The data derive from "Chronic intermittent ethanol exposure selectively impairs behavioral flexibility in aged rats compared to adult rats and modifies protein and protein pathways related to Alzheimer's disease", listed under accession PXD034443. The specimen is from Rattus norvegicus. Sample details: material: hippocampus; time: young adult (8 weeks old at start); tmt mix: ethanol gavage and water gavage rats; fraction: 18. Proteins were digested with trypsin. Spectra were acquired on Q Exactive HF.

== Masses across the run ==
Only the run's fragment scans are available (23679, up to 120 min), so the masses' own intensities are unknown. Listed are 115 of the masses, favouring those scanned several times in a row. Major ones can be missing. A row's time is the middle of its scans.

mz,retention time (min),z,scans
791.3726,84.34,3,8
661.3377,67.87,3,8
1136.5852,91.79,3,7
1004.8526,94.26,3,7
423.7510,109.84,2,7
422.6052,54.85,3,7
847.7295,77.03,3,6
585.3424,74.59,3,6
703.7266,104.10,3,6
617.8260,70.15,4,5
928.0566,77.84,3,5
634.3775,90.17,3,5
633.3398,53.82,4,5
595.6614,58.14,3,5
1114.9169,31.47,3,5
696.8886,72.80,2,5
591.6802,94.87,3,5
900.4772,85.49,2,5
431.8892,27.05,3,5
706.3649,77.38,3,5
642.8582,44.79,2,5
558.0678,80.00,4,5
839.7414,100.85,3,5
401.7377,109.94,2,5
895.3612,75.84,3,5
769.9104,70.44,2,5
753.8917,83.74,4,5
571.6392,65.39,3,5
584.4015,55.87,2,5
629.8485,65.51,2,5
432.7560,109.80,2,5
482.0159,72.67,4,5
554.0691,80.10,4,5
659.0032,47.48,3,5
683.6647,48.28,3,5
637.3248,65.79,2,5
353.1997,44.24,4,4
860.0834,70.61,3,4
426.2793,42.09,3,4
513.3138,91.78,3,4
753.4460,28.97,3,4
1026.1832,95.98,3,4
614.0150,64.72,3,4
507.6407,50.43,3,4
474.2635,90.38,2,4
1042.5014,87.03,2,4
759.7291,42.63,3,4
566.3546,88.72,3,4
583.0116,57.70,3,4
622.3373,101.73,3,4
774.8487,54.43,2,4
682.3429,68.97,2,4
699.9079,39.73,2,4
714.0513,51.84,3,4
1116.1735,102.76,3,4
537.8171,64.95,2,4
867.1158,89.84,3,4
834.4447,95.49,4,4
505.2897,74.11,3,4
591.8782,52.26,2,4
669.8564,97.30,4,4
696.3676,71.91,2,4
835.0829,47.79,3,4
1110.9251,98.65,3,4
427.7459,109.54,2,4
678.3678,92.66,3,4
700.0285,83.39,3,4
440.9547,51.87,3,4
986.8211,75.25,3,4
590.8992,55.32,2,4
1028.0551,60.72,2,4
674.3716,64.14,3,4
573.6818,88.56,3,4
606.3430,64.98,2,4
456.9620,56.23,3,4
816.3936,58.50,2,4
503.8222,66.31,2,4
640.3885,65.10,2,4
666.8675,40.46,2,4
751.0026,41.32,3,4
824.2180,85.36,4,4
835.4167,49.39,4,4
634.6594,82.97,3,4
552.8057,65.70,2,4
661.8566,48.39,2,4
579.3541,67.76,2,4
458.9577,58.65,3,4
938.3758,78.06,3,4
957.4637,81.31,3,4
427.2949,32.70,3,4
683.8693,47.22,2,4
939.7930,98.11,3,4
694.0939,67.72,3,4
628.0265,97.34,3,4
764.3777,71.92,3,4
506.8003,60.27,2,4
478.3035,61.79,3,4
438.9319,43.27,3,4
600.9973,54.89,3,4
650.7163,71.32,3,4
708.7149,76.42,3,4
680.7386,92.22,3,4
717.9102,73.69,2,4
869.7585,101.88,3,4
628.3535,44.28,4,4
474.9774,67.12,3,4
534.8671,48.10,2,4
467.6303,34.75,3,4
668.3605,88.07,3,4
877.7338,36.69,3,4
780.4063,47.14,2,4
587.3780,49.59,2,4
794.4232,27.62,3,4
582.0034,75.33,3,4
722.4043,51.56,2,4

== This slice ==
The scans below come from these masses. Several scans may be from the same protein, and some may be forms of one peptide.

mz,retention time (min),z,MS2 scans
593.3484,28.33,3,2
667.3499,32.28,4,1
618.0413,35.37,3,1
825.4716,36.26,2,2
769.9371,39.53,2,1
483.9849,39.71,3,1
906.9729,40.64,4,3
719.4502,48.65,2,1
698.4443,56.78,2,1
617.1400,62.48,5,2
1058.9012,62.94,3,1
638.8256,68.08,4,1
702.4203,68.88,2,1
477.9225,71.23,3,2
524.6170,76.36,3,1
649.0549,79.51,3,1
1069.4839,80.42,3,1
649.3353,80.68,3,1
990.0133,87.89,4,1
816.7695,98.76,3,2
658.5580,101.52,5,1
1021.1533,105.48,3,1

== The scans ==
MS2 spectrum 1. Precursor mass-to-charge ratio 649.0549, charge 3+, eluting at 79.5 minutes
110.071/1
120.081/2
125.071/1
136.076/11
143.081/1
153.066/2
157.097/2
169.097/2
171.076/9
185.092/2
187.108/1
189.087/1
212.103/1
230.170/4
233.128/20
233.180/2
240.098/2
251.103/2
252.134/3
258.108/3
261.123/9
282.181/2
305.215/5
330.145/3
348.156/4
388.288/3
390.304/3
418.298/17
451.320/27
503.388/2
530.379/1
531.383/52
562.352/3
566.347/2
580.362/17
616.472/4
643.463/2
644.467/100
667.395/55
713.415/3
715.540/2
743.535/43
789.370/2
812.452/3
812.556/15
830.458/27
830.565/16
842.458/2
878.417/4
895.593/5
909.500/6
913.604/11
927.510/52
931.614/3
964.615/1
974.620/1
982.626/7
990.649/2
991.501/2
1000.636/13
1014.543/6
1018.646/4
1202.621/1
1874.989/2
Peptide: (tmtpro)-LLIVSTSPYSEK(tmtpro)
Certainty: secure
Identified fragments: imm. Y 136.076; internal-SP-CO 157.097; internal-VS-H2O 169.097; internal-ST-H2O 171.076; internal-SP 185.092; internal-VS 187.108; internal-ST 189.087; internal-PY-CO 233.128; internal-YS 251.103; internal-PY 261.123; whole tag 305.215; internal-SPY-H2O 330.145; internal-SPY 348.156; a1 390.304; b1 418.298; y1 451.320; a2 503.388; b2 531.383; y2-H2O 562.352; y2 580.362; a3 616.472; b3 644.467; y3 667.395; a4 715.540; b4 743.535; y4-H2O 812.452; b5-H2O 812.556; y4 830.458; b5 830.565; y5-H2O 909.500; b6-H2O 913.604; y5 927.510; b6 931.614; a7 990.649; b7-H2O 1000.636; y6 1014.543; b7 1018.646; y8 1202.621

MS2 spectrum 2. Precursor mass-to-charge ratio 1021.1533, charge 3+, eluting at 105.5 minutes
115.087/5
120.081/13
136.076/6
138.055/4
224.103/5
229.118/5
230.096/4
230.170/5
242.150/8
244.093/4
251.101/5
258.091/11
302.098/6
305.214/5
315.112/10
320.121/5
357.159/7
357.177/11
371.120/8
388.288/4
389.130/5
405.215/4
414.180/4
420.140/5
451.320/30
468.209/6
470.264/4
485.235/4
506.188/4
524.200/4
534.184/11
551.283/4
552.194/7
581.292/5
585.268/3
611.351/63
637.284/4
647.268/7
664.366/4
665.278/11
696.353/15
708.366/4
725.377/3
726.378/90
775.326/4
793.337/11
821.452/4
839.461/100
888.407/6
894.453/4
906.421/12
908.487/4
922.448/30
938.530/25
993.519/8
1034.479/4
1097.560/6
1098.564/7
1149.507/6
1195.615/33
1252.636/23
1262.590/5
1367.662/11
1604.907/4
Peptide: DGESYLQLQDLLDGFDGPC(cam)VLDC(cam)K(tmtpro)
Certainty: secure
Identified fragments: imm. F 120.081; imm. Y 136.076; internal-DL 229.118; internal-PC(cam)-CO 230.096; internal-LQ 242.150; internal-QD 244.093; internal-SY 251.101; internal-PC(cam) 258.091; b3 302.098; whole tag 305.214; internal-GPC(cam) 315.112; internal-PC(cam)V 357.159; internal-LQD 357.177; b4-H2O 371.120; b4 389.130; internal-YLQ 405.215; internal-GPC(cam)V 414.180; y1 451.320; internal-LQDL 470.264; internal-QLQD 485.235; a5 524.200; b5-H2O 534.184; b5 552.194; internal-PC(cam)VLD 585.268; y2 611.351; a6 637.284; b6-H2O 647.268; b6 665.278; y3-H2O 708.366; y3 726.378; b7-H2O 775.326; b7 793.337; y4-H2O 821.452; y4 839.461; b8-H2O 888.407; b8 906.421; y5 938.530; b9 1034.479; y6 1098.564; b10 1149.507; y7 1195.615; y8 1252.636; b11 1262.590; y9 1367.662

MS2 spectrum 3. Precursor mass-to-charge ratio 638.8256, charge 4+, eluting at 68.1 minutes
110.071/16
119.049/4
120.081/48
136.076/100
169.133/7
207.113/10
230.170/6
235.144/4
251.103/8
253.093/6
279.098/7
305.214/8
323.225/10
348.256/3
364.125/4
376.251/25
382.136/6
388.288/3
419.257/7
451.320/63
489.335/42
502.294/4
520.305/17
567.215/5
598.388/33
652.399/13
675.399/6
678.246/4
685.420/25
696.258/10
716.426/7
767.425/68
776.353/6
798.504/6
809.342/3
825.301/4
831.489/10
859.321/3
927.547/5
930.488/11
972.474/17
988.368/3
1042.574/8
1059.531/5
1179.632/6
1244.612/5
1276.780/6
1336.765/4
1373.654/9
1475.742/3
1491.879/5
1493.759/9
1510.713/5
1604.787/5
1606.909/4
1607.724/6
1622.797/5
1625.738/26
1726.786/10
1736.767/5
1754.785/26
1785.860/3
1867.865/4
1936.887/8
Peptide: (tmtpro)-ALYDYEGQEHDELSFK(tmtpro)
Certainty: secure
Identified fragments: imm. H 110.071; imm. F 120.081; imm. Y 136.076; internal-YD-CO 251.103; internal-HD 253.093; internal-YD 279.098; whole tag 305.214; a1 348.256; internal-EHD-H2O 364.125; b1 376.251; internal-EHD 382.136; y1 451.320; b2 489.335; y2 598.388; b3 652.399; y3 685.420; b4 767.425; y4 798.504; y5 927.547; b5 930.488; y6 1042.574; b6 1059.531; y7 1179.632; b8 1244.612; b9 1373.654; y10-H2O 1475.742; y10 1493.759; b10 1510.713; y11-H2O 1604.787; b11-H2O 1607.724; y11 1622.797; b11 1625.738; a12 1726.786; b12-H2O 1736.767; b12 1754.785; y12 1785.860; b13 1867.865; b14-H2O 1936.887
Another precursor seems to contribute: (tmtpro)-ELQVGIPVTDEAGQR/3 at m/z 639.35, with b3 675.399; y7 776.353; b5 831.489; y9 972.474

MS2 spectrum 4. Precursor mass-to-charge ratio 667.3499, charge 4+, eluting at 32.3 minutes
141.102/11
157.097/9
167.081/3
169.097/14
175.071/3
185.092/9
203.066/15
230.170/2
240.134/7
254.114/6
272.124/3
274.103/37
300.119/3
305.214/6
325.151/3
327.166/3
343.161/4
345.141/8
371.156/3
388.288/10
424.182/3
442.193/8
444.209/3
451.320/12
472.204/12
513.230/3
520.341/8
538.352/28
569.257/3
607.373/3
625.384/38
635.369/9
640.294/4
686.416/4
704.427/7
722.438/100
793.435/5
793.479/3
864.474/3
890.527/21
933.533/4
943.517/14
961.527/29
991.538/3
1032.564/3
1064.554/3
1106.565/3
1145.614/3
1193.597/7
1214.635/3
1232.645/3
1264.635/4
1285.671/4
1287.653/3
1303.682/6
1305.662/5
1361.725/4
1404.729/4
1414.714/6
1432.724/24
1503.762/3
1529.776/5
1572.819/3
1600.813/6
Peptide: SDAAPAASDSK(tmtpro)PSSAEPAPSSK(tmtpro)
Certainty: secure
Identified fragments: internal-AP-CO 141.102; internal-PS-CO 157.097; internal-PS-H2O 167.081; internal-AP 169.097; a2 175.071; internal-PS 185.092; b2 203.066; internal-AAP 240.134; internal-PSS-H2O 254.114; internal-PSS 272.124; b3 274.103; whole tag 305.214; internal-PAAS 327.166; internal-PSSA 343.161; b4 345.141; b5-H2O 424.182; b5 442.193; y1 451.320; internal-PSSAE 472.204; b6 513.230; y2-H2O 520.341; y2 538.352; internal-PSSAEP 569.257; y3-H2O 607.373; y3 625.384; internal-DSK(tmtpro) 635.369; y4-H2O 704.427; y4 722.438; y5 793.479; y6 890.527; b11-H2O 1287.653; b11 1305.662; y11 1361.725

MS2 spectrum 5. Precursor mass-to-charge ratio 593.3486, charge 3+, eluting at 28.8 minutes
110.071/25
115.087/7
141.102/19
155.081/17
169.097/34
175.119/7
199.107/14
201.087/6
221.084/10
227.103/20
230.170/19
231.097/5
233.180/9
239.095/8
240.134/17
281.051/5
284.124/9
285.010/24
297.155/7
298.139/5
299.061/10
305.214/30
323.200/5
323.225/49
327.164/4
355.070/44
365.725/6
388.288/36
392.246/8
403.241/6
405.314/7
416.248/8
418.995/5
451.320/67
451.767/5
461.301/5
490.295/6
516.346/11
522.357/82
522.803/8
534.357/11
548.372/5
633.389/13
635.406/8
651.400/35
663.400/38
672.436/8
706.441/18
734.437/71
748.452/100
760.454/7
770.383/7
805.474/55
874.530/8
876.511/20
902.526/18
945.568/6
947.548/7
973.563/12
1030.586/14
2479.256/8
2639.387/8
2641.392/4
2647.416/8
Peptide: K(tmtpro)TEAPAAGPEAK(tmtpro)
Certainty: probable
Identified fragments: internal-AP-CO 141.102; internal-GP 155.081; internal-AP 169.097; internal-PE-CO 199.107; internal-EA 201.087; internal-PE 227.103; internal-TE 231.097; internal-APA 240.134; internal-GPE 284.124; internal-PAAG 297.155; internal-EAP 298.139; whole tag 305.214; b3-H2O++ 323.200; y4-H2O++ 365.725; y5++ 403.241; a1 405.314; b5++ 416.248; y1 451.320; b6++ 451.767; b2-H2O 516.346; y2 522.357; y8++ 522.803; b2 534.357; y3-H2O 633.389; a3 635.406; y3 651.400; b3 663.400; a4 706.441; b4 734.437; y4 748.452; y5 805.474; a6 874.530; y6 876.511; b6 902.526; a7 945.568; y7 947.548; b7 973.563; b8 1030.586

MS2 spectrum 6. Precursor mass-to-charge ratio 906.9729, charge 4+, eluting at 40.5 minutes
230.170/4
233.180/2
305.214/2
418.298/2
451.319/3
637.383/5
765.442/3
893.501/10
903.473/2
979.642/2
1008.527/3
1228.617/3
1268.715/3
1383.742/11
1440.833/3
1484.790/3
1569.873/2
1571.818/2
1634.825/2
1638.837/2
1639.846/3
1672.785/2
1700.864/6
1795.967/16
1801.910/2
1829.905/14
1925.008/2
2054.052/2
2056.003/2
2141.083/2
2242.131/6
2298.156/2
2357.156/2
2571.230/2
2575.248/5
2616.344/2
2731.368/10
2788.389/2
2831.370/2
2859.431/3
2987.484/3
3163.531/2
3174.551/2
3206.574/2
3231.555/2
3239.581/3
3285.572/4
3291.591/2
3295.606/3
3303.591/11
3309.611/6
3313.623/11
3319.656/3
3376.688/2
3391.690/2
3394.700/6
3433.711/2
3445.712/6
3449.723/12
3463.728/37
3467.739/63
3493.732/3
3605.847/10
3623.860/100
Peptide: (tmtpro)-LK(tmtpro)EC(cam)EDTSEEPEEK(tmtpro)DGAQGEK(tmtpro)
Certainty: secure
Identified fragments: whole tag 305.214; b1 418.298; y1 451.319; y3 637.383; y4 765.442; y6 893.501; internal-PEEK(tmtpro)D 903.473; b3 979.642; y7 1008.527; b5 1268.715; b6 1383.742; y8 1440.833; b7 1484.790; y9 1569.873; b8 1571.818; b9 1700.864; y11 1795.967; a10 1801.910; b10 1829.905; y12 1925.008; y13 2054.052; b12 2056.003; y14 2141.083; y15 2242.131; y16 2357.156; b20 3174.551

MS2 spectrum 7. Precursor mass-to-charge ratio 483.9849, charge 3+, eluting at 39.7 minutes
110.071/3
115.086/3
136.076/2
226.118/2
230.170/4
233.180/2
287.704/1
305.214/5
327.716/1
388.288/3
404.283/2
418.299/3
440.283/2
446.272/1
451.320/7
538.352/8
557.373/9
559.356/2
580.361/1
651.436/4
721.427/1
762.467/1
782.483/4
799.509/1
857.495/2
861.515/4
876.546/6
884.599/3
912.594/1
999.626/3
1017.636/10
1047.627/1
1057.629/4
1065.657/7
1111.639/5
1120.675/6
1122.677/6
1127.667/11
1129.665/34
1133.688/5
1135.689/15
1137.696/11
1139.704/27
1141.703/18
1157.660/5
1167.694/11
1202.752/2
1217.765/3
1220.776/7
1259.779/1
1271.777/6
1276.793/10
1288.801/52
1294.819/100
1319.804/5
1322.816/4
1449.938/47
Peptide: (tmtpro)-IRPQLSK(tmtpro)
Certainty: probable
Identified fragments: b2++ 287.704; whole tag 305.214; b3-NH3++ 327.716; b1 418.299; y1 451.320; y2 538.352; b2-NH3 557.373; y3 651.436; y4-NH3 762.467; b4-NH3 782.483; b4 799.509; y5 876.546; a5 884.599; b5 912.594; b6 999.626; p 1449.938

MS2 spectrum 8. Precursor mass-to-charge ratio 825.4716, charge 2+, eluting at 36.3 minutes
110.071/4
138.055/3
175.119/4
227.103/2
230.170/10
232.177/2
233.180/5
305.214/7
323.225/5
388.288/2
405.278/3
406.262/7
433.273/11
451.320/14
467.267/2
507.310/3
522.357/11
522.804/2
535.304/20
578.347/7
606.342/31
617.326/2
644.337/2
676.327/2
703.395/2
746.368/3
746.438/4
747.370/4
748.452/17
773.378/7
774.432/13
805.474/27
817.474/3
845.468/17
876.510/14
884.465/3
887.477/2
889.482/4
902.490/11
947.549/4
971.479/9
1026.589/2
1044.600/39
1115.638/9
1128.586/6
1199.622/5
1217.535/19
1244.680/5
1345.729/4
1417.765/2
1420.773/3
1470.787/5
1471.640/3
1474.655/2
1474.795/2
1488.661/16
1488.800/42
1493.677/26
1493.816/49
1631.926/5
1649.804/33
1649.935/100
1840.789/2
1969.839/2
Compared with scan 5, the neutral mass is about 128.10 Da lighter. Recurring here: that scan's y1, y2, y4, y5, y6, y7 and y8++. Shifted by that mass: scan 5's b2 to 406.262 (b1 here), b3 to 535.304 (b2 here), b4 to 606.342 (b3 here), b6 to 774.432 (b5 here), b7 to 845.468 (b6 here).
Peptide: (tmtpro)-TEAPAAGPEAK(tmtpro)
Certainty: secure
Identified fragments: whole tag 305.214; b1 406.262; y1 451.320; a2 507.310; y2 522.357; y8++ 522.804; b2 535.304; a3 578.347; b3 606.342; b4 703.395; a5 746.438; y4 748.452; b5 774.432; y5 805.474; a6 817.474; b6 845.468; y6 876.510; b7 902.490; y7 947.549; y8-H2O 1026.589; y8 1044.600; y9 1115.638; b9 1128.586; b10 1199.622; y10 1244.680; p 1649.935

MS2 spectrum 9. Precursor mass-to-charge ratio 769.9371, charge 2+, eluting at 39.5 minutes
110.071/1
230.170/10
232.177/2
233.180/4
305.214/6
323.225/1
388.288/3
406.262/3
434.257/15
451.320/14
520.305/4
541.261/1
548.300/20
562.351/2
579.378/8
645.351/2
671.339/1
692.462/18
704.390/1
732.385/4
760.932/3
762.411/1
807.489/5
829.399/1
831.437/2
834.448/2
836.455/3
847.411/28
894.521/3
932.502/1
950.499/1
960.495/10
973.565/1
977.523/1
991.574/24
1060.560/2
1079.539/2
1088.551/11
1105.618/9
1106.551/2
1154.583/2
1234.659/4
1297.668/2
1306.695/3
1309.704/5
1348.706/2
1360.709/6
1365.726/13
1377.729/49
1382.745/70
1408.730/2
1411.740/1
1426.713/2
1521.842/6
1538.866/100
Peptide: (tmtpro)-ENPSDLQK(tmtpro)
Certainty: secure
Identified fragments: whole tag 305.214; a1 406.262; b1 434.257; y1 451.320; a2 520.305; internal-PSDLQ 541.261; b2 548.300; y2-NH3 562.351; y2 579.378; b3 645.351; y3 692.462; a4 704.390; b4 732.385; p-H2O++ 760.932; y4 807.489; b5-H2O 829.399; b5 847.411; y5 894.521; a6 932.502; b6 960.495; y6-H2O 973.565; y6 991.574; a7 1060.560; b7 1088.551; y7 1105.618; p 1538.866

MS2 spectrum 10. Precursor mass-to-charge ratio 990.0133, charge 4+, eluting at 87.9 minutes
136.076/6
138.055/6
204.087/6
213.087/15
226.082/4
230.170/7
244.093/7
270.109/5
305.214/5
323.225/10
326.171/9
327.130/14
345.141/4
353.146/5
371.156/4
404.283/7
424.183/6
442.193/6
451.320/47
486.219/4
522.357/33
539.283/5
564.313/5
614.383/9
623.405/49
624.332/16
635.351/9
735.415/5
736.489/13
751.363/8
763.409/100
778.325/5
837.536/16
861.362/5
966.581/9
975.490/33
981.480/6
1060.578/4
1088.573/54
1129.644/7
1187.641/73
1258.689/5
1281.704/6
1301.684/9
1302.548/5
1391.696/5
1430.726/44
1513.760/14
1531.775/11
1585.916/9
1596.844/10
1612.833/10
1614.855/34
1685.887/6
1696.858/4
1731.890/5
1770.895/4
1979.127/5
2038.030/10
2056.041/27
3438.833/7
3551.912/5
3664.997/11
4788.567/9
Peptide: (tmtpro)-VC(cam)AQPDLVNETVTGLPDGTAPTGTEYETLTAK(tmtpro)
Certainty: secure
Identified fragments: imm. Y 136.076; internal-PD 213.087; internal-NE-H2O 226.082; internal-NE 244.093; internal-PDG 270.109; whole tag 305.214; internal-PDL 326.171; internal-NET-H2O 327.130; internal-NET 345.141; internal-PDGT 371.156; b1 404.283; internal-PDGTA 442.193; y1 451.320; internal-PTGTE 486.219; y2 522.357; internal-PDLVN 539.283; b2 564.313; y3 623.405; b3 635.351; a4 735.415; y4 736.489; b4 763.409; y5 837.536; y6 966.581; b6 975.490; a7 1060.578; b7 1088.573; y7 1129.644; b8 1187.641; y8 1258.689; b9 1301.684; b10 1430.726; b11-H2O 1513.760; b11 1531.775; y12-H2O 1596.844; b12-H2O 1612.833; y12 1614.855; y13 1685.887; b13 1731.890; b14-H2O 1770.895; y17-H2O 2038.030; y17 2056.041

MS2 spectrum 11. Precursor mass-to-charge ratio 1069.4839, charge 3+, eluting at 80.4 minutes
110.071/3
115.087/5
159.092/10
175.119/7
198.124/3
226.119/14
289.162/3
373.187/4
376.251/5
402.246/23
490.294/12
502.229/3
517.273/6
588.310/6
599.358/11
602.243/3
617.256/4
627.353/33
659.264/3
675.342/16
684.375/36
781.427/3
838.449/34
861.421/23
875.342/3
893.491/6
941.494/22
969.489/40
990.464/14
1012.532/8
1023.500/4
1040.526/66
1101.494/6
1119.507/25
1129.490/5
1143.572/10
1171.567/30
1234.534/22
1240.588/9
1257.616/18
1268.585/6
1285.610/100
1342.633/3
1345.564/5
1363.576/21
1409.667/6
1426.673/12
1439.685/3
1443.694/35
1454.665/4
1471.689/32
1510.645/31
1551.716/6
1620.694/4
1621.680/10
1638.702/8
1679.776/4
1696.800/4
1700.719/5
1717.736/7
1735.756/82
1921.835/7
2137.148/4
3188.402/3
Peptide: (tmtpro)-ANHGPGMAMNWPQFEDEEWSADLNR
Certainty: secure
Identified fragments: imm. H 110.071; imm. W 159.092; y1 175.119; internal-PQ-CO 198.124; internal-PQ 226.119; y2 289.162; internal-PQF 373.187; b1 376.251; y3 402.246; b2 490.294; internal-PQFE 502.229; y4 517.273; y5 588.310; a3 599.358; internal-PGMAMN 602.243; internal-PQFED 617.256; b3 627.353; y6 675.342; b4 684.375; b5 781.427; b6 838.449; y7 861.421; a7 941.494; b7 969.489; y8 990.464; a8 1012.532; b8-NH3 1023.500; b8 1040.526; y9-H2O 1101.494; y9 1119.507; a9 1143.572; b9 1171.567; y10 1234.534; a10 1257.616; b10-NH3 1268.585; b10 1285.610; y11 1363.576; a11 1443.694; b11-NH3 1454.665; b11 1471.689; y12 1510.645; b12-NH3 1551.716; y13-H2O 1620.694; y13-NH3 1621.680; y13 1638.702; b13-NH3 1679.776; b13 1696.800; y14-H2O 1717.736; y14 1735.756; y15 1921.835

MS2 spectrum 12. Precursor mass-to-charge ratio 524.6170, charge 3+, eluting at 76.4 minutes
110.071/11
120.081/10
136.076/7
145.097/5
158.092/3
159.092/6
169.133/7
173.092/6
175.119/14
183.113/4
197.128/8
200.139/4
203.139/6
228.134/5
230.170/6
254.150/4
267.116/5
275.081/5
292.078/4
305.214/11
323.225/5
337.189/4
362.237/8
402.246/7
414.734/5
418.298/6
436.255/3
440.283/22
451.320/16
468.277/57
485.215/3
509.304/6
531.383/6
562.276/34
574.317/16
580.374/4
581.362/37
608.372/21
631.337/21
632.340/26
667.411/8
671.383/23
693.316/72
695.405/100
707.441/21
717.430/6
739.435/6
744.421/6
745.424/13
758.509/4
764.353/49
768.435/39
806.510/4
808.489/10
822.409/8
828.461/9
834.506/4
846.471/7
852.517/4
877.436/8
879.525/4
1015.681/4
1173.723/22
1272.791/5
Peptide: (tmtpro)-YLNLAMC(cam)NLR
Certainty: secure
Identified fragments: imm. Y 136.076; y1-NH3 158.092; y1 175.119; internal-LN-CO 200.139; internal-LN 228.134; internal-C(cam)N 275.081; internal-MC(cam) 292.078; whole tag 305.214; y3 402.246; a1 440.283; b1 468.277; y4 562.276; b2 581.362; a3 667.411; y5 693.316; b3 695.405; y6 764.353; b4 808.489; y7 877.436; b5 879.525
Another precursor seems to contribute: (tmtpro)-FGVVVPPAVAGTR/3 at m/z 525.32, with b2 509.304; b3 608.372; y7 671.383; b4 707.441; y8 768.435; b5 806.510

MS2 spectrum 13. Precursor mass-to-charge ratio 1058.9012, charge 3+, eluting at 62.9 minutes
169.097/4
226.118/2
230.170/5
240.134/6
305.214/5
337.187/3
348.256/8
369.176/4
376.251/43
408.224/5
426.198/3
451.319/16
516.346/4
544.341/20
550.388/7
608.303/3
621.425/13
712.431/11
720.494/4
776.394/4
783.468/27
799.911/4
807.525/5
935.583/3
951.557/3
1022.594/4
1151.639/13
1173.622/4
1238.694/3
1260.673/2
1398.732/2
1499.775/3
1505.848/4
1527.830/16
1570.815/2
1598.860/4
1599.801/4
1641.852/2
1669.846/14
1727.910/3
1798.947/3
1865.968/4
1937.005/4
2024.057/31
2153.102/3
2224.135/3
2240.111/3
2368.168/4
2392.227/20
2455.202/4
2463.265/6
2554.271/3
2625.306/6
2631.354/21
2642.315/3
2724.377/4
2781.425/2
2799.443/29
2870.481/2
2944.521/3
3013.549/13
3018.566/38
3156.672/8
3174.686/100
Peptide: (tmtpro)-APAPAAPAAEPQAEAPVASSEQSVAVK(tmtpro) + a sodium ion in place of a proton (+21.982 Da) (site open)
Certainty: probable
Identified fragments: internal-PA 169.097; internal-PQ 226.118; internal-APA 240.134; whole tag 305.214; internal-PAPA 337.187; a1 348.256; internal-PAAE 369.176; b1 376.251; internal-PAPAA 408.224; internal-AEPQ 426.198; y1 451.319; a3 516.346; b3 544.341; y2 550.388; y3 621.425; b5 712.431; y4 720.494; b6 783.468; y5 807.525; y6 935.583; b8 951.557; b9 1022.594; b10 1151.639; y9 1238.694; y12 1505.848; a15 1641.852; b15 1669.846; y14 1727.910; y15 1798.947; b17 1865.968; b18 1937.005; y18 2153.102; y19 2224.135; b21 2240.111; b22 2368.168; y21 2392.227; b23 2455.202; y22 2463.265; b24 2554.271; b25 2625.306; y24 2631.354; b26 2724.377; y26-H2O 2781.425; y26 2799.443; p 3174.686

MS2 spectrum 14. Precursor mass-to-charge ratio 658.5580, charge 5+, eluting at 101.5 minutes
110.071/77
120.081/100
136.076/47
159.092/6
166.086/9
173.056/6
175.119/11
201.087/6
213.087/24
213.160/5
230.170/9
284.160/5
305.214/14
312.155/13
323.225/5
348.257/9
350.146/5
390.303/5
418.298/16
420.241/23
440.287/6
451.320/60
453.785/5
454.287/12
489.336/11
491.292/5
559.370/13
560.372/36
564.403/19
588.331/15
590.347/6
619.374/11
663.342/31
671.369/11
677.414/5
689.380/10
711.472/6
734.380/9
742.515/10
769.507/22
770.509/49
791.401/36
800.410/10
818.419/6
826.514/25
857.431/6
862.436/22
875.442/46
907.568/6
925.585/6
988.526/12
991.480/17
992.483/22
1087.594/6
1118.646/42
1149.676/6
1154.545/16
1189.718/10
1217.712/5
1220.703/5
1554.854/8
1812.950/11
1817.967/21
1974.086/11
Peptide: (tmtpro)-DPATEGIVLIGEIGGHAEENAAEFLK(tmtpro)
Certainty: probable
Identified fragments: imm. H 110.071; imm. F 120.081; whole tag 305.214; b1 420.241; y1 451.320; y2 564.403; b3 588.331; b4-H2O 671.369; b4 689.380; y3 711.472; b5-H2O 800.410; b5 818.419; b6-H2O 857.431; b6 875.442; b7 988.526; b8 1087.594

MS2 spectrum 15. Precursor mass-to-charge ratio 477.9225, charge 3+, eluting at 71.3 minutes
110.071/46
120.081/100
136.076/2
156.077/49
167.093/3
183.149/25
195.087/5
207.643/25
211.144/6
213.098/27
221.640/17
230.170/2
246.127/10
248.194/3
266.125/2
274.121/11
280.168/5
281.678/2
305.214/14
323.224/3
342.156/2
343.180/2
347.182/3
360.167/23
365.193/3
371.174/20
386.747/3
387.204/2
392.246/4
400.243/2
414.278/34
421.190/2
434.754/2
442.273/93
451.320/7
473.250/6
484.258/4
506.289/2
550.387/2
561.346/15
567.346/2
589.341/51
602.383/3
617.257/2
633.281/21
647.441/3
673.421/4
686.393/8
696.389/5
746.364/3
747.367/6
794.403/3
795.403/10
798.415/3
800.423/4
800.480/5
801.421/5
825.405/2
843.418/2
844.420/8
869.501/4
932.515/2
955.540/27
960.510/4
Peptide: (tmtpro)-HFPIC(cam)IFGH
Certainty: secure
Identified fragments: imm. H 110.071; imm. F 120.081; y1 156.077; internal-PI-CO 183.149; y2-H2O 195.087; internal-PI 211.144; y2 213.098; b1++ 221.640; internal-IC(cam)-CO 246.127; internal-IC(cam) 274.121; whole tag 305.214; y3-H2O 342.156; y3 360.167; internal-PIC(cam) 371.174; internal-IC(cam)I 387.204; b4++ 400.243; a1 414.278; internal-C(cam)IF 421.190; b1 442.273; y4 473.250; internal-PIC(cam)I 484.258; a2 561.346; b2 589.341; y5 633.281; b3 686.393; y6 746.364; y7 843.418

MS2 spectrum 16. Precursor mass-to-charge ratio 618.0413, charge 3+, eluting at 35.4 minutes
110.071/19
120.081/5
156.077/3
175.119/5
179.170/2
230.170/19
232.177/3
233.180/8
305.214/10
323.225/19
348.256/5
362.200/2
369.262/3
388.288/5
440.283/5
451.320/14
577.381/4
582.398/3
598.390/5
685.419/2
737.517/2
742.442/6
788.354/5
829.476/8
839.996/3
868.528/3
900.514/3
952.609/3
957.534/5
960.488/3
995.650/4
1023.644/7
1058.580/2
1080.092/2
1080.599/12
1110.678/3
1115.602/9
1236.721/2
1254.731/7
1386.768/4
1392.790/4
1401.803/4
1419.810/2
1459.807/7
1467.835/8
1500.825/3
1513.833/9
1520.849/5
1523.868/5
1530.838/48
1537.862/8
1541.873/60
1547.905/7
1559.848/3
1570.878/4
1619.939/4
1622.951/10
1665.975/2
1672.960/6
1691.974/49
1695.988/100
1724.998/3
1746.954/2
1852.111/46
Peptide: (tmtpro)-K(tmtpro)GASQSFSK(tmtpro)
Certainty: favoured
Other contenders: (tmtpro)-K(tmtpro)GASQSSFK(tmtpro), outside chance
Identified fragments, assuming the first: imm. F 120.081; whole tag 305.214; b1++ 369.262; y1 451.320; y3 685.419; b1 737.517; y5 900.514; b4 952.609; y7 1058.580; y8 1115.602; b8 1401.803; p 1852.111

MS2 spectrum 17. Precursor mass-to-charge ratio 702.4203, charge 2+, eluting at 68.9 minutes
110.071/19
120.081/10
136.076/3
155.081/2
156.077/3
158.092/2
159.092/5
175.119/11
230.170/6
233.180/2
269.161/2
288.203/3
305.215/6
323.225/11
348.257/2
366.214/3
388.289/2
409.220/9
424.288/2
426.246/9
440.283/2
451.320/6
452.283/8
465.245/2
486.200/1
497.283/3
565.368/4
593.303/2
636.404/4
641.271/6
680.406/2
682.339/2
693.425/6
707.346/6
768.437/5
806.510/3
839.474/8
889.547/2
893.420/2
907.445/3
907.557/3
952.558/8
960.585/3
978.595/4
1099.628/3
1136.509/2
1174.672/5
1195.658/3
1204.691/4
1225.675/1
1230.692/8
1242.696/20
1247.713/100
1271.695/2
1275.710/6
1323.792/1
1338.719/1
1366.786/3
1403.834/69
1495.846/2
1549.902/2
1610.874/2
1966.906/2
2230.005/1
Peptide: (tmtpro)-FIAGITAPPGR
Certainty: secure
Identified fragments: imm. F 120.081; y1-NH3 158.092; y1 175.119; whole tag 305.215; y4-NH3 409.220; a1 424.288; y4 426.246; b1 452.283; y5 497.283; b2 565.368; b3 636.404; b4 693.425; y8 768.437; b5 806.510; y9 839.474; b6-H2O 889.547; b6 907.557; y10 952.558; b7-H2O 960.585; b7 978.595; p 1403.834

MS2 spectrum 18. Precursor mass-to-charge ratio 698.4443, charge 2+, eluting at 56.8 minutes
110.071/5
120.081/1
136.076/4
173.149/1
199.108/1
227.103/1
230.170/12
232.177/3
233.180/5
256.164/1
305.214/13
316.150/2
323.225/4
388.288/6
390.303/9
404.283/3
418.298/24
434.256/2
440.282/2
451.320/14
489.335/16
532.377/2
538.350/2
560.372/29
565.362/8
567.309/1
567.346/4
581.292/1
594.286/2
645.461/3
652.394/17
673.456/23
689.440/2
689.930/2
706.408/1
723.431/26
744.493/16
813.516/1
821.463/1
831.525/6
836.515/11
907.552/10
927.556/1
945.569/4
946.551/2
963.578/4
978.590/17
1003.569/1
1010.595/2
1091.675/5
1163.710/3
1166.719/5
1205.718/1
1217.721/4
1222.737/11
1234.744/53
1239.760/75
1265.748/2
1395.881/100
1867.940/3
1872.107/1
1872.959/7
Peptide: (tmtpro)-LAAIASNK(tmtpro)
Certainty: secure
Identified fragments: internal-AAI 256.164; whole tag 305.214; a1 390.303; b1 418.298; y1 451.320; b2 489.335; a3 532.377; b3 560.372; y2 565.362; a4 645.461; y3 652.394; b4 673.456; p-H2O++ 689.440; p-NH3++ 689.930; y4-NH3 706.408; y4 723.431; b5 744.493; b6-H2O 813.516; b6 831.525; y5 836.515; y6 907.552; b7-H2O 927.556; b7 945.569; y7 978.590; p 1395.881

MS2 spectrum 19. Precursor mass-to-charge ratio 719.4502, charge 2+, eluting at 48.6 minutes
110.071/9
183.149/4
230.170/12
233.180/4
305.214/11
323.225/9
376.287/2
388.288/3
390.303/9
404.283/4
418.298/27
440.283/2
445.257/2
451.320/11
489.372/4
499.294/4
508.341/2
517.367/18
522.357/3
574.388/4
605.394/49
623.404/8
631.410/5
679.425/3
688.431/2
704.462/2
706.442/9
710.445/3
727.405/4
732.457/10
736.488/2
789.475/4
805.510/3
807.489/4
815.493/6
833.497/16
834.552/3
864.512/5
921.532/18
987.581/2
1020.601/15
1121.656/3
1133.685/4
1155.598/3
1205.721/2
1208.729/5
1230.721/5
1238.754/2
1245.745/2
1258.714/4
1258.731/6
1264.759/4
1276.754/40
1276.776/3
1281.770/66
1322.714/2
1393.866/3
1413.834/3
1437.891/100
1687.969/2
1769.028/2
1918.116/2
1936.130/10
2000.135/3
Peptide: (tmtpro)-LVGGTTPGK(tmtpro)
Certainty: secure
Identified fragments: whole tag 305.214; a1 390.303; b1 418.298; y1 451.320; a2 489.372; y2 508.341; b2 517.367; b3 574.388; y3 605.394; b4 631.410; y4-H2O 688.431; a5 704.462; y4 706.442; p-H2O++ 710.445; b5 732.457; y5-H2O 789.475; a6 805.510; y5 807.489; b6-H2O 815.493; b6 833.497; y6 864.512; y7 921.532; b8 987.581; y8 1020.601; p 1437.891

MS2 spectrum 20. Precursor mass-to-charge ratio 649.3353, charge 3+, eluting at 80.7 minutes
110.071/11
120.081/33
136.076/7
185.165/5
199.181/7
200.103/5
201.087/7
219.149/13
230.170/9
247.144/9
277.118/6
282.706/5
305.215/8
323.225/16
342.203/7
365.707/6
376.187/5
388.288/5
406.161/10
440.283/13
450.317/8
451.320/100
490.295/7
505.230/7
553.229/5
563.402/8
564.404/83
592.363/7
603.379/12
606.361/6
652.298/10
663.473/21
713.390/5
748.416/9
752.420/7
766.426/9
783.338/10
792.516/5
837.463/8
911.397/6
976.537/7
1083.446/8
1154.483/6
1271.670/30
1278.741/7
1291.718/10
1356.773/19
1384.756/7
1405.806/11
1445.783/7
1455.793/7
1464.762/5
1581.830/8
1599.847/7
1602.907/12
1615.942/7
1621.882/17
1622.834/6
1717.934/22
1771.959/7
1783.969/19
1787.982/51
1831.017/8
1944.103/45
Peptide: VFEEFMQGDAEVLK(tmtpro)
Certainty: secure
Identified fragments: imm. F 120.081; a2 219.149; b2 247.144; y2++ 282.706; whole tag 305.215; internal-EVL 342.203; b3 376.187; internal-FEE 406.161; y1 451.320; b4 505.230; internal-FEEF 553.229; y2 564.404; b5 652.298; y3 663.473; b6 783.338; y4 792.516; b7 911.397; b9 1083.446; b10 1154.483

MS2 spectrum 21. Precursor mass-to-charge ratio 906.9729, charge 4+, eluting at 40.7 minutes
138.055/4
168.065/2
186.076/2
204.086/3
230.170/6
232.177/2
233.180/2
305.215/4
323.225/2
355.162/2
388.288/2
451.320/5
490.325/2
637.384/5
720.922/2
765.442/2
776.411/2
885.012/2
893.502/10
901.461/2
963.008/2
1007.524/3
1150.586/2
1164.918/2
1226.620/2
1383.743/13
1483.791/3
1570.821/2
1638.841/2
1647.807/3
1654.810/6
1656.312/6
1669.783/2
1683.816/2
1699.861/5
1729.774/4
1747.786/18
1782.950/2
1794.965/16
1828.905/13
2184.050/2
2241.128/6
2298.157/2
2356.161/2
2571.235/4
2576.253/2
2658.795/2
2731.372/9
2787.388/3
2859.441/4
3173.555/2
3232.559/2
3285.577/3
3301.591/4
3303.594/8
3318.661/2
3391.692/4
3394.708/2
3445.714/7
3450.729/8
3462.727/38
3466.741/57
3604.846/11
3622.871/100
The same precursor as scan 6 and at about the same time. The peaks in common include scan 6's b6, y1, y3, y4 and y6.
Peptide: (tmtpro)-LK(tmtpro)EC(cam)EDTSEEPEEK(tmtpro)DGAQGEK(tmtpro)
Certainty: probable
Identified fragments: whole tag 305.215; y1 451.320; b3++ 490.325; y3 637.384; y8++ 720.922; y4 765.442; y6 893.502; y12++ 963.008; b6 1383.743

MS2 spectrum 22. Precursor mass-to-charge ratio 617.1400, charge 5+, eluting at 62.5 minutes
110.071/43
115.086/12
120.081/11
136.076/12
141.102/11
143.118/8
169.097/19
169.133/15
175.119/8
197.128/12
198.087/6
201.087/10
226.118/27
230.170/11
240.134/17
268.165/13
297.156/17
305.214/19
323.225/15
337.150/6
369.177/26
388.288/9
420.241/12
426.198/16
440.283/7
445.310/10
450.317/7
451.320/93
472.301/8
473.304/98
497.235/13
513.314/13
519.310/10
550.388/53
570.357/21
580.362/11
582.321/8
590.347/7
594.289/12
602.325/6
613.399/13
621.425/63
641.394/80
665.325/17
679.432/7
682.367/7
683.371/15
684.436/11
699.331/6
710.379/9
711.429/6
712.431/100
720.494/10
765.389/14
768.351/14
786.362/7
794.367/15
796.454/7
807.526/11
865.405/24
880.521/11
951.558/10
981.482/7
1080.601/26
Relative to scan 13, the neutral mass is about 93.02 Da lighter. Shared peaks include scan 13's y1, y2, y3, y4 and y5.
Peptide: (tmtpro)-PAPAAPAAEPQAEAPVASSEQSVAVK(tmtpro)
Certainty: probable
Identified fragments: internal-AP-CO 141.102; internal-AP 169.097; internal-PV-CO 169.133; internal-PV 197.128; internal-AE 201.087; internal-PQ 226.118; internal-APA 240.134; internal-APV 268.165; internal-PQA 297.156; whole tag 305.214; internal-PAAE 369.177; internal-AEPQ 426.198; a2 445.310; y1 451.320; b2 473.304; internal-PQAEA 497.235; y2 550.388; b3 570.357; internal-PAAEPQ 594.289; a4 613.399; y3 621.425; b4 641.394; a5 684.436; b5 712.431; y4 720.494; y5 807.526; b7 880.521; b8 951.558; b9 1080.601

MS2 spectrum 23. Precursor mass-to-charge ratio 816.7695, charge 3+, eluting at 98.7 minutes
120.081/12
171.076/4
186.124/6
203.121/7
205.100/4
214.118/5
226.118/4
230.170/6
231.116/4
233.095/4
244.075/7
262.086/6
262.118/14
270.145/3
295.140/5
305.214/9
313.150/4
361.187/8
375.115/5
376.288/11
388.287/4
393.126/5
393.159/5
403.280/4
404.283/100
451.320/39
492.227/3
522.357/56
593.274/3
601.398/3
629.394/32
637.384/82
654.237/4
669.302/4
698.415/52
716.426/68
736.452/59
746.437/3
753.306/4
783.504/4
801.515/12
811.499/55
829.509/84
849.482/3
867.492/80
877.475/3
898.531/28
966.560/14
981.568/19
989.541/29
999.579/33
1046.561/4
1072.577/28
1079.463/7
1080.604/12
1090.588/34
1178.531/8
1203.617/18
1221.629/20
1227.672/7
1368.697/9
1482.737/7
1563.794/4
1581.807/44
Peptide: (tmtpro)-VPQSIC(cam)TMFNVMVDAK(tmtpro)
Certainty: secure
Identified fragments: imm. F 120.081; internal-NV-CO 186.124; internal-VM-CO 203.121; internal-TM-CO 205.100; internal-NV 214.118; internal-PQ 226.118; internal-VM 231.116; internal-TM 233.095; internal-C(cam)T-H2O 244.075; internal-C(cam)T 262.086; internal-FN 262.118; internal-PQS-H2O 295.140; whole tag 305.214; internal-PQS 313.150; internal-FNV 361.187; internal-C(cam)TM-H2O 375.115; a1 376.288; internal-C(cam)TM 393.126; internal-MFN 393.159; b1 404.283; y1 451.320; internal-MFNV 492.227; y2 522.357; a3 601.398; b3 629.394; y3 637.384; b4-H2O 698.415; b4 716.426; y4 736.452; a5 801.515; b5-H2O 811.499; b5 829.509; y5-H2O 849.482; y5 867.492; y6 966.560; b6 989.541; b7-H2O 1072.577; y7 1080.604; b7 1090.588; b8-H2O 1203.617; b8 1221.629; y8 1227.672; b9 1368.697; b10 1482.737; b11-H2O 1563.794; b11 1581.807

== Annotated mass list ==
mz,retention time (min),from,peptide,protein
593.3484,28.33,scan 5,K(tmtpro)TEAPAAGPEAK(tmtpro),Basp1
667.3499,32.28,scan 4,SDAAPAASDSK(tmtpro)PSSAEPAPSSK(tmtpro),a variant or close relative of Basp1
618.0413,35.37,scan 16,(tmtpro)-K(tmtpro)GASQSFSK(tmtpro) (uncertain),"Kif21b, if the peptide is right"
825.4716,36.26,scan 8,(tmtpro)-TEAPAAGPEAK(tmtpro),Basp1
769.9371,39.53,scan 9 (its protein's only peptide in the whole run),(tmtpro)-ENPSDLQK(tmtpro),Mia3 (rests on one peptide)
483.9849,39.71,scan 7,(tmtpro)-IRPQLSK(tmtpro),Kif21b
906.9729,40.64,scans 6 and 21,(tmtpro)-LK(tmtpro)EC(cam)EDTSEEPEEK(tmtpro)DGAQGEK(tmtpro),Slc43a2
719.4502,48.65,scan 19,(tmtpro)-LVGGTTPGK(tmtpro),Suclg1
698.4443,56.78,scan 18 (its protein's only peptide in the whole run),(tmtpro)-LAAIASNK(tmtpro),Mrpl13 (rests on one peptide)
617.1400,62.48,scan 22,(tmtpro)-PAPAAPAAEPQAEAPVASSEQSVAVK(tmtpro),Basp1
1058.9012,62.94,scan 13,"(tmtpro)-APAPAAPAAEPQAEAPVASSEQSVAVK(tmtpro) plus a sodium ion in place of a proton (+21.982 Da), site not determined",Basp1
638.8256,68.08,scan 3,(tmtpro)-ALYDYEGQEHDELSFK(tmtpro),Pacsin2
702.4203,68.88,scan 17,(tmtpro)-FIAGITAPPGR,Suclg1
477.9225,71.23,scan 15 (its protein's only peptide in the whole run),(tmtpro)-HFPIC(cam)IFGH,Pacs2 (rests on one peptide)
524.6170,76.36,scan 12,(tmtpro)-YLNLAMC(cam)NLR,a variant or close relative of Lrrc4b
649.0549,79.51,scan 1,(tmtpro)-LLIVSTSPYSEK(tmtpro),Ruvbl2
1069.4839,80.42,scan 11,(tmtpro)-ANHGPGMAMNWPQFEDEEWSADLNR,Pacsin2
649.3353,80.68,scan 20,VFEEFMQGDAEVLK(tmtpro),Itpka
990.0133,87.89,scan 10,(tmtpro)-VC(cam)AQPDLVNETVTGLPDGTAPTGTEYETLTAK(tmtpro),Kif21b
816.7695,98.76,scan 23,(tmtpro)-VPQSIC(cam)TMFNVMVDAK(tmtpro),Cadps
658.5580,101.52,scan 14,(tmtpro)-DPATEGIVLIGEIGGHAEENAAEFLK(tmtpro),Suclg1
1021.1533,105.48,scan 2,DGESYLQLQDLLDGFDGPC(cam)VLDC(cam)K(tmtpro),Itpka

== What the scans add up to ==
- Scans 2 and 20: 2 peptides of Inositol-trisphosphate 3-kinase A (Itpka, P17105). These scans cover residues 239-262 and 356-369 of its 459 residues.
- Scans 3 and 11: 2 peptides of Protein kinase C and casein kinase substrate in neurons 2 protein (Pacsin2, Q9QY17). These scans cover residues 288-312 and 435-450 of its 488 residues.
- Scans 4, 5, 8, 13 and 22: 5 peptides of Brain acid soluble protein 1 (Basp1, Q05175) or of its close relatives.
- Scans 7 and 10: 2 peptides of Kinesin-like protein KIF21B (Kif21b, F1M5N7). These scans cover residues 15-21 and 238-269 of its 1634 residues. Scan 16 may belong here too.
- Scans 14, 17 and 19: 3 peptides of Succinate--CoA ligase [ADP/GDP-forming] subunit alpha, mitochondrial (Suclg1, P13086). These scans cover residues 82-90, 246-271 and 285-295 of its 346 residues.